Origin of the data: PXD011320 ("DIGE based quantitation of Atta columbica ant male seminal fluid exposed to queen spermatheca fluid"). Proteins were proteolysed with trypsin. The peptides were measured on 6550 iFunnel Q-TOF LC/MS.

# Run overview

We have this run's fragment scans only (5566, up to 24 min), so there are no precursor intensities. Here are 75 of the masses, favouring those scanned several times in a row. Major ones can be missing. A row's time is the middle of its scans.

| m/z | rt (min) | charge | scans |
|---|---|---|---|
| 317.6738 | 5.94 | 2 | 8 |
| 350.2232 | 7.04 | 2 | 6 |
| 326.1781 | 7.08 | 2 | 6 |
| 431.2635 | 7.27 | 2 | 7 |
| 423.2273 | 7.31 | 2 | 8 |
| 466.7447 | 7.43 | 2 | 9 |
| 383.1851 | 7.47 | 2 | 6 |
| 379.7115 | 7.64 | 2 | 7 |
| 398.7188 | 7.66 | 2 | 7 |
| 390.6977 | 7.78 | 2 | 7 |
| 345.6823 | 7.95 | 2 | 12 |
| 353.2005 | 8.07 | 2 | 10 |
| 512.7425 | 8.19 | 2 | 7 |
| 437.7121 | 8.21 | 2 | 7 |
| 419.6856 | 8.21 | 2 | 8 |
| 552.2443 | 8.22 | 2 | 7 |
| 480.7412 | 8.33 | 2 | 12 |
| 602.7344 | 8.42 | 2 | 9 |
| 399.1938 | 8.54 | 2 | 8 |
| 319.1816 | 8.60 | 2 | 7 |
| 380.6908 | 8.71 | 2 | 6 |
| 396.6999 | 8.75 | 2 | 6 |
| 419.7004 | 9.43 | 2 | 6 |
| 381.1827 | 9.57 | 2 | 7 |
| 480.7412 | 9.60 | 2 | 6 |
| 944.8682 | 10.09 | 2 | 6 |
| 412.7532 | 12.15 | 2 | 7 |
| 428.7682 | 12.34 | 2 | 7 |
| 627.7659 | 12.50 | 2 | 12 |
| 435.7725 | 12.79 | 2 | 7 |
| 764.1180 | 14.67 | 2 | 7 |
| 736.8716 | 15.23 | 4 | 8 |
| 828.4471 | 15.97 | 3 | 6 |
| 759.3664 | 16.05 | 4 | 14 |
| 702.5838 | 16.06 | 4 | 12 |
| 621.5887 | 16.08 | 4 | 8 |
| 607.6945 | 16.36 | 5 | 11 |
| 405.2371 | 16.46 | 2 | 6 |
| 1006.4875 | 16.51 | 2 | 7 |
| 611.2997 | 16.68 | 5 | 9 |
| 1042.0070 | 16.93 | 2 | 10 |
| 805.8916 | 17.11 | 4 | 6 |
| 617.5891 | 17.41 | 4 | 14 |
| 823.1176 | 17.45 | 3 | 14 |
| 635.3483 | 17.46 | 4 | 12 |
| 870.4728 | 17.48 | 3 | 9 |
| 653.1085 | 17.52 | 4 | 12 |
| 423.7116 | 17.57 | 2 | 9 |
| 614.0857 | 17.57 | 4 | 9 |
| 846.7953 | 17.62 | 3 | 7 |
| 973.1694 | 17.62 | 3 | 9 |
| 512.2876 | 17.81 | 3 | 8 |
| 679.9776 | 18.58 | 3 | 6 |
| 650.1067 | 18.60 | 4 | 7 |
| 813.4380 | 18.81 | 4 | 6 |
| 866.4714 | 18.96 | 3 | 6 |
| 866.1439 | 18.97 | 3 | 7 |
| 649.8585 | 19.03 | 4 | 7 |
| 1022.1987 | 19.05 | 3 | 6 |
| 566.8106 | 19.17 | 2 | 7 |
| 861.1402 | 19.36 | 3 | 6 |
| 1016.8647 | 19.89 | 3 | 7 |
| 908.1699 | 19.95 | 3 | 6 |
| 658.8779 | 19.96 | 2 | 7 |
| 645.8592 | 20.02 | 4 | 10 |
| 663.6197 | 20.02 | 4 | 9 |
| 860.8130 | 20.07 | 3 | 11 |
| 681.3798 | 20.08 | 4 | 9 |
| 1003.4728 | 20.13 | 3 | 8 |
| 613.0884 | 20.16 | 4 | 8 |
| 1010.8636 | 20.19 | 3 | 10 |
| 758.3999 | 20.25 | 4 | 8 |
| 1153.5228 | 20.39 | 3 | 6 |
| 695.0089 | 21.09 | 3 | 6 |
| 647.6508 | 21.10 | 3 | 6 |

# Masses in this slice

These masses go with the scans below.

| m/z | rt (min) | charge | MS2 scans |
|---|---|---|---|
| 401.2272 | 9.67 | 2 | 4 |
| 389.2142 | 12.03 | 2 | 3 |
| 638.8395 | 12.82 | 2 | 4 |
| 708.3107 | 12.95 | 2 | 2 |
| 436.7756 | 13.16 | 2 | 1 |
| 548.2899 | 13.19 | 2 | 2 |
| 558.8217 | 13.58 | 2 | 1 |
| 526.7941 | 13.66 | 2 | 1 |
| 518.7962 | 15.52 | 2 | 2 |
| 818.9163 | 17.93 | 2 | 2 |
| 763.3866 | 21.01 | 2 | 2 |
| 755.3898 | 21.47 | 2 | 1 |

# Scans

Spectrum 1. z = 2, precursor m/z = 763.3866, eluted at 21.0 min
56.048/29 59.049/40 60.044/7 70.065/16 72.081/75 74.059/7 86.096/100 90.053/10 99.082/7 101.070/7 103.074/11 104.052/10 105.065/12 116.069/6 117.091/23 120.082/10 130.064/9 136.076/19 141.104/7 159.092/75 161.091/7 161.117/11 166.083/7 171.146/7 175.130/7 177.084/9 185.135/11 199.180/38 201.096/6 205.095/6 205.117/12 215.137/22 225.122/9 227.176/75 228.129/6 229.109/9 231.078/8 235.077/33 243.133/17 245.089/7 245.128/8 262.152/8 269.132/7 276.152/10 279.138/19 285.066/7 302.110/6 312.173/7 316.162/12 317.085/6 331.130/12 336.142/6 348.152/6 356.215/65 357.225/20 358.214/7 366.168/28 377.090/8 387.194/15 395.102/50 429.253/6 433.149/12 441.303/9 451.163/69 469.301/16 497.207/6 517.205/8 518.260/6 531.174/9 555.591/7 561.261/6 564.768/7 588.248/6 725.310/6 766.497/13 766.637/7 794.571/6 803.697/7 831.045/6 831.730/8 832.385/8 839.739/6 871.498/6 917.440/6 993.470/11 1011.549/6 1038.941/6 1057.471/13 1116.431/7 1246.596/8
Ions assigned: 279.138 = y(2) | 366.168 = y(3) | 497.207 = y(4) | 1057.471 = y(10) | 227.176 = b(2) | 356.215 = b(3) | 469.301 = b(4) | 871.498 = b(8) | 215.137 = y(2)-CH4SO | 348.152 = y(3)-H2O | 993.470 = y(10)-CH4SO | 1011.549 = b(10)-H2O | 199.180 = a(2) | 441.303 = a(4) | 358.214 = int LPF | 60.044 = immonium S | 70.065 = immonium P | 74.059 = immonium T | 86.096 = immonium L/I | 104.052 = immonium M | 120.082 = immonium F
Candidates, best first:
#1 ILELPFASGTMSM[Oxidation]L (99%)

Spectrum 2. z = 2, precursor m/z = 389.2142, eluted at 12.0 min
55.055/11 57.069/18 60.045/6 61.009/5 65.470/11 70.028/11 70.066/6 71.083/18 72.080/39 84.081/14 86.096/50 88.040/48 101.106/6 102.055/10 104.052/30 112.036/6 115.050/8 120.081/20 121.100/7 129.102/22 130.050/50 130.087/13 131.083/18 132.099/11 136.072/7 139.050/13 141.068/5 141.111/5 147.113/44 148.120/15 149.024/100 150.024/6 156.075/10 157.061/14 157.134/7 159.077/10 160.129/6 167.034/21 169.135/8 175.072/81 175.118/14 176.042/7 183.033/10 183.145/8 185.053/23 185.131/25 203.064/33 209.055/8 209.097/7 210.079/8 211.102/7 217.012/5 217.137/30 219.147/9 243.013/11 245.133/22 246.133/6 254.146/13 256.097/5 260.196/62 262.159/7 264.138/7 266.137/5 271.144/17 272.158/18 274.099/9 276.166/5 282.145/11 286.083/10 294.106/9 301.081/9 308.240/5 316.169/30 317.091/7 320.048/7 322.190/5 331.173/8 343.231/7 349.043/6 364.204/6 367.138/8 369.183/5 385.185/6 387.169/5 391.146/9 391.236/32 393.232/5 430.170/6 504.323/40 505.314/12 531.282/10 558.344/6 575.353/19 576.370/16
Ions assigned: 147.113 = y(1) | 260.196 = y(2) | 391.236 = y(3) | 504.323 = y(4) | 575.353 = y(5) | 203.064 = b(2) | 274.099 = b(3) | 129.102 = y(1)-H2O | 130.087 = y(1)-NH3 | 185.053 = b(2)-H2O | 256.097 = b(3)-H2O | 369.183 = b(4)-H2O | 88.040 = a(1) | 175.072 = a(2) | 254.146 = int SAI-H2O | 272.158 = int SAI | 316.169 = int AIM | 60.045 = immonium S | 84.081 = immonium K-NH3 | 86.096 = immonium L/I | 101.106 = immonium K | 104.052 = immonium M
Candidates, best first:
#1 DSAIMLK (98%)

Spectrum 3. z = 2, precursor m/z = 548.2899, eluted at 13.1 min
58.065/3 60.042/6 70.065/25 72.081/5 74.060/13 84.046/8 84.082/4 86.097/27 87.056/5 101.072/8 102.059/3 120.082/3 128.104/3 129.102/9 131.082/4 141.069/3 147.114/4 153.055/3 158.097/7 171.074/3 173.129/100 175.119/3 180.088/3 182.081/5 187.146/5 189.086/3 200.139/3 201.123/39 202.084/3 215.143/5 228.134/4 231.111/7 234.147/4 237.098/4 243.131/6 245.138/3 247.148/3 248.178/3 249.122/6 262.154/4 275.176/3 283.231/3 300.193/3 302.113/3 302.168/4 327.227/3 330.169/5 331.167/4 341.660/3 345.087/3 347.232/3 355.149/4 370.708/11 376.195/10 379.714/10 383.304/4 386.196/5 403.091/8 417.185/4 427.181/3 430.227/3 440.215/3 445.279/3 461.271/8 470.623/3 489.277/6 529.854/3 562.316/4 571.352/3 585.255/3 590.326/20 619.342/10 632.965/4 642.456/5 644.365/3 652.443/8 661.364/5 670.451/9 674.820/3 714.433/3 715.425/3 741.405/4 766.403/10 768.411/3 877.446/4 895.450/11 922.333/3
Ions assigned: 147.114 = y(1) | 234.147 = y(2) | 347.232 = y(3) | 461.271 = y(4) | 562.316 = y(5) | 619.342 = y(6) | 766.403 = y(7) | 895.450 = y(8) | 201.123 = b(2) | 330.169 = b(3) | 129.102 = y(1)-H2O | 877.446 = y(8)-H2O | 173.129 = a(2) | 302.168 = a(3) | 74.060 = immonium T | 84.046 = immonium E-H2O | 84.082 = immonium K-NH3 | 86.097 = immonium L/I | 87.056 = immonium N | 120.082 = immonium F
Candidates, best first:
#1 SIEFGTNISK (99%)

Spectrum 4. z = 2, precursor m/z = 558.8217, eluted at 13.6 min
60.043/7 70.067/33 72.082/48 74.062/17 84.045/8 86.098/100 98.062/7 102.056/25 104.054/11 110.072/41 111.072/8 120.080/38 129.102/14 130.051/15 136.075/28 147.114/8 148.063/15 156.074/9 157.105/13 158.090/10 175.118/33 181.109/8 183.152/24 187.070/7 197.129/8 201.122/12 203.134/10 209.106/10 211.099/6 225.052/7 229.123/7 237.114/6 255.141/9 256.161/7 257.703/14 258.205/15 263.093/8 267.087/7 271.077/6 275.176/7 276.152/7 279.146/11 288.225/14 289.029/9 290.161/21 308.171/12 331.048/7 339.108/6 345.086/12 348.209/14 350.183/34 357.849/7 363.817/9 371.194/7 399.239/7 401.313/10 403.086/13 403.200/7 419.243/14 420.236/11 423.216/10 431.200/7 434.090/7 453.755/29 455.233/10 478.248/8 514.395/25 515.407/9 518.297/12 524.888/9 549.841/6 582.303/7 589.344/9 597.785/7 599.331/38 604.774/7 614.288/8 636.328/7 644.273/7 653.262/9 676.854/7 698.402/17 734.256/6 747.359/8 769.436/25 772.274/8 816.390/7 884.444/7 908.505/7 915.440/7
Ions assigned: 175.118 = y(1) | 599.331 = y(5) | 698.402 = y(6) | 769.436 = y(7) | 453.755 = y(8)++ | 348.209 = b(3) | 419.243 = b(4) | 158.090 = y(1)-NH3 | 582.303 = y(5)-NH3 | 183.152 = a(2) | 308.171 = int HAV | 70.067 = immonium P | 72.082 = immonium V | 86.098 = immonium L/I | 104.054 = immonium M | 110.072 = immonium H
Candidates, best first:
#1 PLHAVPMPVR (99%)

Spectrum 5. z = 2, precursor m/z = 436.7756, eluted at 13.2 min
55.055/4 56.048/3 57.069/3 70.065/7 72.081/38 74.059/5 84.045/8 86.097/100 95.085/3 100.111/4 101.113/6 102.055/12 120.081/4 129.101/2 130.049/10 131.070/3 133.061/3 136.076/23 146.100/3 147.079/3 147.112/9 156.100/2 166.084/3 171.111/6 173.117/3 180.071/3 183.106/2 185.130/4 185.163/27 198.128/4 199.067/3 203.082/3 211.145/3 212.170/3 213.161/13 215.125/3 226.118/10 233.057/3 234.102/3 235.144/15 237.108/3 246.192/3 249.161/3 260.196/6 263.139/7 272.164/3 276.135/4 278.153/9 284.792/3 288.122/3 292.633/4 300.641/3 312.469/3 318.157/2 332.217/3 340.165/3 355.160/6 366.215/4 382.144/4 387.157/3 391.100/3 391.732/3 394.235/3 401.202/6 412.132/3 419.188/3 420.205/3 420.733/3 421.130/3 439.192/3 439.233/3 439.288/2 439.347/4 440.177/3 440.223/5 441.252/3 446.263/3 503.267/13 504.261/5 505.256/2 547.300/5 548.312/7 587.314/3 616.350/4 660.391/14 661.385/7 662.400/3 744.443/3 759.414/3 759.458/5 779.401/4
Ions assigned: 147.112 = y(1) | 260.196 = y(2) | 446.263 = y(4) | 547.300 = y(5) | 660.391 = y(6) | 759.458 = y(7) | 213.161 = b(2) | 129.101 = y(1)-H2O | 185.163 = a(2) | 401.202 = int LTGE | 72.081 = immonium V | 74.059 = immonium T | 84.045 = immonium E-H2O | 86.097 = immonium L/I | 102.055 = immonium E
Candidates, best first:
#1 IVLTGEIK (85%)

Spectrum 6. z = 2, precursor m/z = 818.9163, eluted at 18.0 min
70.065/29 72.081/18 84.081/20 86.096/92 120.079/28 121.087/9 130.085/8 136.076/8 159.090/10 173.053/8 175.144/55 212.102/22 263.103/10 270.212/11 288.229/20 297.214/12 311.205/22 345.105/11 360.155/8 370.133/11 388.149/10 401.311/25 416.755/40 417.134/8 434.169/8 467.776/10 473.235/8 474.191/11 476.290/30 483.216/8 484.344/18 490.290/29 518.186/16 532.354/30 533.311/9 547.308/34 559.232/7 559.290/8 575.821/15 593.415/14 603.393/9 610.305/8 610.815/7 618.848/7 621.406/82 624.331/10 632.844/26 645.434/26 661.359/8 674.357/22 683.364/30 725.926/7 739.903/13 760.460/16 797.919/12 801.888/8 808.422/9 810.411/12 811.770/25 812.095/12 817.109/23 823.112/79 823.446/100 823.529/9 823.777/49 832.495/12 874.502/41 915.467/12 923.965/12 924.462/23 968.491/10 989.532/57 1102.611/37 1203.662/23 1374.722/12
Ions assigned: nothing assigned
Candidates, best first: no peptide assigned

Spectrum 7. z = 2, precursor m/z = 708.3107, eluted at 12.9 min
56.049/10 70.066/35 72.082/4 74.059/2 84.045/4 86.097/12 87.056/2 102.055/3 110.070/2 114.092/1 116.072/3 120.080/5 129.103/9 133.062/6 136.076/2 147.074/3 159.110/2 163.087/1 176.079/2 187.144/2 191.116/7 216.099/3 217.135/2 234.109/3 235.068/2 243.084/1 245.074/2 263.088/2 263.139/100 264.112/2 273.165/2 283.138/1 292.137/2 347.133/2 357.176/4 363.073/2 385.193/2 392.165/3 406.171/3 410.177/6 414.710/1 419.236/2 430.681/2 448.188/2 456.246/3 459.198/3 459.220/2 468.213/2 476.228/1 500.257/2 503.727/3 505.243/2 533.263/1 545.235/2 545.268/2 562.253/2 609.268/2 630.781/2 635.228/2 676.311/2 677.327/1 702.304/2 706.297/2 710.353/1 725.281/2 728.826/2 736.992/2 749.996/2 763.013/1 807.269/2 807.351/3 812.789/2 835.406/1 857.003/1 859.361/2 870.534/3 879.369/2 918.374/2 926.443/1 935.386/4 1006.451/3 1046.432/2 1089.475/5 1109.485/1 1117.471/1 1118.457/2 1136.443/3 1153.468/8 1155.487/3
Ions assigned: 263.139 = y(2) | 410.177 = y(3) | 609.268 = y(5) | 706.297 = b(6) | 807.351 = b(7) | 468.213 = b(8)++ | 1006.451 = b(9) | 503.727 = b(9)++ | 1153.468 = b(10) | 392.165 = y(3)-H2O | 545.268 = y(5)-CH4SO | 918.374 = b(8)-NH3 | 459.198 = b(8)-H2O++ | 1136.443 = b(10)-NH3 | 191.116 = a(2) | 676.311 = precursor-CH4SO++ | 448.188 = int TQAM[Oxidation] | 70.066 = immonium P | 74.059 = immonium T | 84.045 = immonium E-H2O | 102.055 = immonium E | 120.080 = immonium F
Candidates, best first:
#1 AFKDEDTQAM[Oxidation]PF (25%)

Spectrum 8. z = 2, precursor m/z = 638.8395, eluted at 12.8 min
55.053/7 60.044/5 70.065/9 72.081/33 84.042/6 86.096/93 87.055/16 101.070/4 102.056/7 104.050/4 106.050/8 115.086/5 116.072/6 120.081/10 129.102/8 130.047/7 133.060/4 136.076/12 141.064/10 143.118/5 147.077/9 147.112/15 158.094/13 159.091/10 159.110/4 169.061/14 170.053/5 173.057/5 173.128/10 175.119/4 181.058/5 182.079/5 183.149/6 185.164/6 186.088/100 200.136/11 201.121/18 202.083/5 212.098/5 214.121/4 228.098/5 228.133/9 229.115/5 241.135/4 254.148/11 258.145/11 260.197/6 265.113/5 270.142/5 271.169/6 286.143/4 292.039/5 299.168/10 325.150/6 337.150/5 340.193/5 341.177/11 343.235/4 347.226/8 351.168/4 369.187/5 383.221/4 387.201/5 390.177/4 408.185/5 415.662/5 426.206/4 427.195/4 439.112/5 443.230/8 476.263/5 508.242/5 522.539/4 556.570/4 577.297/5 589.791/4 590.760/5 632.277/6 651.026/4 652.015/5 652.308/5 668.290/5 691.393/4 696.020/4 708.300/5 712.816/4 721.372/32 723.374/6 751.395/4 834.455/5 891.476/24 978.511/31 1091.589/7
Ions assigned: 147.112 = y(1) | 260.197 = y(2) | 347.226 = y(3) | 476.263 = y(4) | 721.372 = y(7) | 834.455 = y(8) | 891.476 = y(9) | 978.511 = y(10) | 1091.589 = y(11) | 186.088 = b(2) | 299.168 = b(3) | 443.230 = b(5) | 129.102 = y(1)-H2O | 169.061 = b(2)-NH3 | 426.206 = b(5)-NH3 | 158.094 = a(2) | 173.128 = int LS-CO | 201.121 = int LS | 228.133 = int NL | 258.145 = int LSG | 60.044 = immonium S | 86.096 = immonium L/I | 87.055 = immonium N | 102.056 = immonium E
Candidates, best first:
#1 ANLSGISSAESLK (99%)

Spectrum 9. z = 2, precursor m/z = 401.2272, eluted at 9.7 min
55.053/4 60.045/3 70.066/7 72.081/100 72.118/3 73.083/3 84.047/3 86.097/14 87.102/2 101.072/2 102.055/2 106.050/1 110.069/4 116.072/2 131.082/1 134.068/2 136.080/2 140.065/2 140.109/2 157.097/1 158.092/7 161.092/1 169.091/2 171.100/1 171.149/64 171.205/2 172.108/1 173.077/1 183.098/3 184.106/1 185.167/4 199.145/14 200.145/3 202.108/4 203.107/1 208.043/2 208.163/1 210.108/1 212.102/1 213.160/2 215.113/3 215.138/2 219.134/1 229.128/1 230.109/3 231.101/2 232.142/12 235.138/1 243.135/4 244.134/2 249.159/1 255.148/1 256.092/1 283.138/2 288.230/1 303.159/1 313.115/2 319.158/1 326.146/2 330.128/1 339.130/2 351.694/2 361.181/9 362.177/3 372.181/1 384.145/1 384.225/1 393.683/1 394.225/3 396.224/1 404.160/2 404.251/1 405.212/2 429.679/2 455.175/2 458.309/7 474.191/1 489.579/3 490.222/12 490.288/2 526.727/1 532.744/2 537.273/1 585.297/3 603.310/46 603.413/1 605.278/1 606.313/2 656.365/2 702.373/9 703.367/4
Ions assigned: 232.142 = y(2) | 361.181 = y(3) | 490.222 = y(4) | 603.310 = y(5) | 702.373 = y(6) | 351.694 = y(6)++ | 199.145 = b(2) | 158.092 = y(1)-NH3 | 215.113 = y(2)-NH3 | 585.297 = y(5)-H2O | 171.149 = a(2) | 185.167 = int VL-CO | 213.160 = int VL | 215.138 = int LE-CO | 243.135 = int LE | 72.081 = immonium V | 86.097 = immonium L/I | 102.055 = immonium E | 73.083 = immonium V isotope
Candidates, best first:
#1 VVLEEGR (95%)

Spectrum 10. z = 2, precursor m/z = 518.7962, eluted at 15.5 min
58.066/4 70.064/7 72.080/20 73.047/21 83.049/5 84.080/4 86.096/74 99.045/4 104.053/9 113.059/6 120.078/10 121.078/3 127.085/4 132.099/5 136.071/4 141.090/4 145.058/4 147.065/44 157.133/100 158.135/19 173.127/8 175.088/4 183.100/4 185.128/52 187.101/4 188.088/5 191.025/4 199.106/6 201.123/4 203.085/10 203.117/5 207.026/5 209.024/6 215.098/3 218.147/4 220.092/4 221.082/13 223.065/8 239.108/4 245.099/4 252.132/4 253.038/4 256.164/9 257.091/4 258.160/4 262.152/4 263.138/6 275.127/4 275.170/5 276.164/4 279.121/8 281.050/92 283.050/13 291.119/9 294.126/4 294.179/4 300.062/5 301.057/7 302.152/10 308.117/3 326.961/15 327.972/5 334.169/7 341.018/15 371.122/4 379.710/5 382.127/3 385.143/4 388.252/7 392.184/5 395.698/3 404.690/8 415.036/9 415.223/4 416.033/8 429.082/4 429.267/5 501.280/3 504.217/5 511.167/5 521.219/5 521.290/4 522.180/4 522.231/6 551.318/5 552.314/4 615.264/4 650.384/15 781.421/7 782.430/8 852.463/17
Ions assigned: 218.147 = y(2) | 275.170 = y(3) | 388.252 = y(4) | 551.318 = y(5) | 276.164 = y(5)++ | 650.384 = y(6) | 781.421 = y(7) | 852.463 = y(8) | 185.128 = b(2) | 256.164 = b(3) | 201.123 = y(2)-NH3 | 157.133 = a(2) | 302.152 = int AMV | 72.080 = immonium V | 84.080 = immonium K-NH3 | 86.096 = immonium L/I | 104.053 = immonium M | 158.135 = a(2) isotope
Candidates, best first:
#1 ALAMVYLGAK (99%)

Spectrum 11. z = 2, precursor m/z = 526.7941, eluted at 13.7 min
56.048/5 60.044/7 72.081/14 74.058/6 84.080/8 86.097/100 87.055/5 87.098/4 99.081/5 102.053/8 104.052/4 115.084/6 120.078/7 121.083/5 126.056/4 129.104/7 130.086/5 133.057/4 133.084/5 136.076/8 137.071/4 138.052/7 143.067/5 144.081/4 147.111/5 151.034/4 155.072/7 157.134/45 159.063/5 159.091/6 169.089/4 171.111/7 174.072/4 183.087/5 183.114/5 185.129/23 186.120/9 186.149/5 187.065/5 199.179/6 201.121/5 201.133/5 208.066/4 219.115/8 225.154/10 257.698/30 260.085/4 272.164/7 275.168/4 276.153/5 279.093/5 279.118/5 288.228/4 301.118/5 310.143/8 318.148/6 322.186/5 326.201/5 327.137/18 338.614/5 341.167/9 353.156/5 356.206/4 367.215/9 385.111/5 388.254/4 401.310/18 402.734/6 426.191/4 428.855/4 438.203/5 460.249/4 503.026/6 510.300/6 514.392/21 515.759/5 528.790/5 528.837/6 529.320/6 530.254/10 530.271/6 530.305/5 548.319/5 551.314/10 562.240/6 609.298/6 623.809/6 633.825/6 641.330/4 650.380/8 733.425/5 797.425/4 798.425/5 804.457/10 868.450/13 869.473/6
Against scan 10, this peptide measures about 16.00 Da heavier. Recurring here: scan 10's b(2), y(3), y(4), y(5) and y(6). Moved by the same mass: scan 10's y(7) to 797.425, y(8) to 868.450.
Ions assigned: 147.111 = y(1) | 275.168 = y(3) | 388.254 = y(4) | 551.314 = y(5) | 650.380 = y(6) | 797.425 = y(7) | 868.450 = y(8) | 185.129 = b(2) | 130.086 = y(1)-NH3 | 201.121 = y(2)-NH3 | 804.457 = y(8)-CH4SO | 157.134 = a(2) | 318.148 = int AM[Oxidation]V | 72.081 = immonium V | 84.080 = immonium K-NH3 | 86.097 = immonium L/I | 104.052 = immonium M | 136.076 = immonium Y | 87.098 = immonium L/I isotope
Candidates, best first:
#1 ALAM[Oxidation]VYLGAK (90%)

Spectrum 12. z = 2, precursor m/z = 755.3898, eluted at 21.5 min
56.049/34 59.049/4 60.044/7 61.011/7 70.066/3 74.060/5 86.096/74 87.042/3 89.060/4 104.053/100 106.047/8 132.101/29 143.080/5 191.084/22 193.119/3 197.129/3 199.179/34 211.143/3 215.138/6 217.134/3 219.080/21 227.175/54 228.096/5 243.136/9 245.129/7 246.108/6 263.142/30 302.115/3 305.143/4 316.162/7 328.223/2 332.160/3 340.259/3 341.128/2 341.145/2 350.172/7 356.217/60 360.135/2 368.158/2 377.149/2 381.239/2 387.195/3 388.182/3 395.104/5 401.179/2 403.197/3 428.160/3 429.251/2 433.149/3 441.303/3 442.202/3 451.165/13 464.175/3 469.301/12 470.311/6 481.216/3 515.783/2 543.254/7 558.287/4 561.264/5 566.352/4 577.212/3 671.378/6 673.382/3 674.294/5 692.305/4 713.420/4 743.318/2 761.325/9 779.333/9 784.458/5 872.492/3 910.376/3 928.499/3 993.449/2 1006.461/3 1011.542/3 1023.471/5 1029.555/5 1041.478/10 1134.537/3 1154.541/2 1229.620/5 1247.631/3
Compared with scan 1, the neutral mass is about 15.99 Da lighter. The peaks in common include that scan's b(2), b(3) and b(4). Moved by the same mass: that scan's y(2) to 263.142, y(3) to 350.172, y(4) to 481.216, y(10) to 1041.478.
Ions assigned: 132.101 = y(1) | 263.142 = y(2) | 350.172 = y(3) | 481.216 = y(4) | 1041.478 = y(10) | 1154.541 = y(11) | 227.175 = b(2) | 356.217 = b(3) | 469.301 = b(4) | 566.352 = b(5) | 713.420 = b(6) | 784.458 = b(7) | 928.499 = b(9) | 1029.555 = b(10) | 1247.631 = b(12) | 245.129 = y(2)-H2O | 332.160 = y(3)-H2O | 779.333 = y(8)-H2O | 1023.471 = y(10)-H2O | 1011.542 = b(10)-H2O | 1229.620 = b(12)-H2O | 199.179 = a(2) | 328.223 = a(3) | 441.303 = a(4) | 191.084 = int MS-CO | 211.143 = int LP | 219.080 = int MS | 228.096 = int SGT-H2O | 246.108 = int SGT | 316.162 = int PFA | 377.149 = int SGTM | 403.197 = int PFAS | 429.251 = int LPFA | 451.165 = int TMSM | 561.264 = int PFASGT | 60.044 = immonium S | 70.066 = immonium P | 74.060 = immonium T | 86.096 = immonium L/I | 104.053 = immonium M
Candidates, best first:
#1 ILELPFASGTMSML (99%)

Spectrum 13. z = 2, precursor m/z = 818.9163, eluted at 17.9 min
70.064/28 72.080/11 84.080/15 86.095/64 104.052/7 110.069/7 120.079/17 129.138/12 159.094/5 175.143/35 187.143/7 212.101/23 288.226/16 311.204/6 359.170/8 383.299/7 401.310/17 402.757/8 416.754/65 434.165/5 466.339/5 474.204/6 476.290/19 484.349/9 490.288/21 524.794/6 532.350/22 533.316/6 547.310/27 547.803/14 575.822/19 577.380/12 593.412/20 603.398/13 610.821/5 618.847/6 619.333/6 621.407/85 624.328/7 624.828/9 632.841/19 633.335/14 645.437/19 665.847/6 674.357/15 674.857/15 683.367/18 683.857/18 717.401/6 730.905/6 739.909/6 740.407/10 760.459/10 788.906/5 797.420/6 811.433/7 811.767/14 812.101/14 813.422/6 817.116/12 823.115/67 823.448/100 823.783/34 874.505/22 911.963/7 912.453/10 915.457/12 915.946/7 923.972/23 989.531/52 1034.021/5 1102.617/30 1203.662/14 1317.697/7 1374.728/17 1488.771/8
Ions assigned: 1102.617 = y(9) | 1203.662 = y(10) | 1488.771 = y(13) | 989.531 = b(9) | 1374.728 = b(12) | 70.064 = immonium P | 86.095 = immonium L/I | 104.052 = immonium M | 120.079 = immonium F
Candidates, best first:
#1 FPMGTLTLQEQKDK with an M+1 precursor (30%)

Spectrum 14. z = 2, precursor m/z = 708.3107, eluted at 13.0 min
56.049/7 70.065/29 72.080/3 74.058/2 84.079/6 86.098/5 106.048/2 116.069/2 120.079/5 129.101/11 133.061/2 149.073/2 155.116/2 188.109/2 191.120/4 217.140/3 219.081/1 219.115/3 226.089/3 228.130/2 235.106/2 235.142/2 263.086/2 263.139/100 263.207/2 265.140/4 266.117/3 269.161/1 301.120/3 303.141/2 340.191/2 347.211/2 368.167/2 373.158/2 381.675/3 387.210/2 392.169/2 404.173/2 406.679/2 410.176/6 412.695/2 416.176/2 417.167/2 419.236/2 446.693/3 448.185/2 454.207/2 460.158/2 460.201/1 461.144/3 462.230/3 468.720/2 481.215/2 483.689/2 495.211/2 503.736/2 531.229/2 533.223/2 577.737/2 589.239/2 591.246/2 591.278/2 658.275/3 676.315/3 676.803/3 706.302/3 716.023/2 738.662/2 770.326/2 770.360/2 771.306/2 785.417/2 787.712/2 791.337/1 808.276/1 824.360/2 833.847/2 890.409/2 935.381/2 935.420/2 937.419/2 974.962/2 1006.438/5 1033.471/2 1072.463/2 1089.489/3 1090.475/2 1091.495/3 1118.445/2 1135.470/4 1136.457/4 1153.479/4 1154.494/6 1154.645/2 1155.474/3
Ions assigned: 263.139 = y(2) | 410.176 = y(3) | 481.215 = y(4) | 219.115 = b(2) | 347.211 = b(3) | 462.230 = b(4) | 591.278 = b(5) | 706.302 = b(6) | 404.173 = b(7)++ | 935.420 = b(8) | 1006.438 = b(9) | 503.736 = b(9)++ | 1153.479 = b(10) | 495.211 = b(9)-NH3++ | 1089.489 = b(10)-CH4SO | 1135.470 = b(10)-H2O | 1136.457 = b(10)-NH3 | 191.120 = a(2) | 676.315 = precursor-CH4SO++ | 219.081 = int AM[Oxidation] | 416.176 = int DTQA | 448.185 = int TQAM[Oxidation] | 70.065 = immonium P | 84.079 = immonium K-NH3 | 120.079 = immonium F
Candidates, best first:
#1 AFKDEDTQAM[Oxidation]PF (99%)

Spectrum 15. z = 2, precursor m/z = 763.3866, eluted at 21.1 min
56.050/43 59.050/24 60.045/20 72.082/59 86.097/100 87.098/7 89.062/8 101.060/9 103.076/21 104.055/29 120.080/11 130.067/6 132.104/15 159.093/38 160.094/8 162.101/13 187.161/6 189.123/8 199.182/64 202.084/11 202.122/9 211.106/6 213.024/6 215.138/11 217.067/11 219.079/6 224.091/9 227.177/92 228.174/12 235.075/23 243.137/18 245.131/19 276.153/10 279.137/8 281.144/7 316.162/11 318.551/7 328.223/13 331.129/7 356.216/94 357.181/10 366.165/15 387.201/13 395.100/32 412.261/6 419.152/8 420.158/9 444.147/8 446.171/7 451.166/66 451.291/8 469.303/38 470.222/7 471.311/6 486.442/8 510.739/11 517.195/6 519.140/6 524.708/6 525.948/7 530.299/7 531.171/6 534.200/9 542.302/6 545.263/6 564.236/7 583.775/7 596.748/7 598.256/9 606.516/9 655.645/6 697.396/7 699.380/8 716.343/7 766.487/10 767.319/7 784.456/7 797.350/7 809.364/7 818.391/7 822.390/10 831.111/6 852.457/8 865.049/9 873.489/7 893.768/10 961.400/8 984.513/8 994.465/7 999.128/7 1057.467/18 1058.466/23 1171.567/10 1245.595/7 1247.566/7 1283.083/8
Same precursor as scan 1 and at about the same time. Shared peaks include scan 1's b(2), b(3), b(4), y(2), y(3) and y(10).
Ions assigned: 132.104 = y(1) | 279.137 = y(2) | 366.165 = y(3) | 598.256 = y(5) | 1057.467 = y(10) | 227.177 = b(2) | 356.216 = b(3) | 469.303 = b(4) | 784.456 = b(7) | 215.138 = y(2)-CH4SO | 451.291 = b(4)-H2O | 199.182 = a(2) | 328.223 = a(3) | 316.162 = int PFA | 60.045 = immonium S | 86.097 = immonium L/I | 104.055 = immonium M | 120.080 = immonium F | 1058.466 = y(10) isotope
Candidates, best first:
#1 ILELPFASGTMSM[Oxidation]L (90%)
#2 ILELPFASGTM[Oxidation]SML (10%)

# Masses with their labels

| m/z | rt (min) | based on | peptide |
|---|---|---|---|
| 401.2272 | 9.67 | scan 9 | VVLEEGR |
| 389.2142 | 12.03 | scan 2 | DSAIMLK |
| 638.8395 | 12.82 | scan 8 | ANLSGISSAESLK |
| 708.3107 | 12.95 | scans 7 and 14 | AFKDEDTQAM[Oxidation]PF |
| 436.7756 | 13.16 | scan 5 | IVLTGEIK |
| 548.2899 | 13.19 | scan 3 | SIEFGTNISK |
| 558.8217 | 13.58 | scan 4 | PLHAVPMPVR |
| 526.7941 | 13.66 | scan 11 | ALAM[Oxidation]VYLGAK |
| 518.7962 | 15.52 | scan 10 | ALAMVYLGAK |
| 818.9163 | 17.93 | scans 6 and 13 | FPMGTLTLQEQKDK with an M+1 precursor (only a guess) |
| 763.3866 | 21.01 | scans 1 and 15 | ILELPFASGTMSM[Oxidation]L |
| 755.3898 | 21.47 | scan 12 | ILELPFASGTMSML |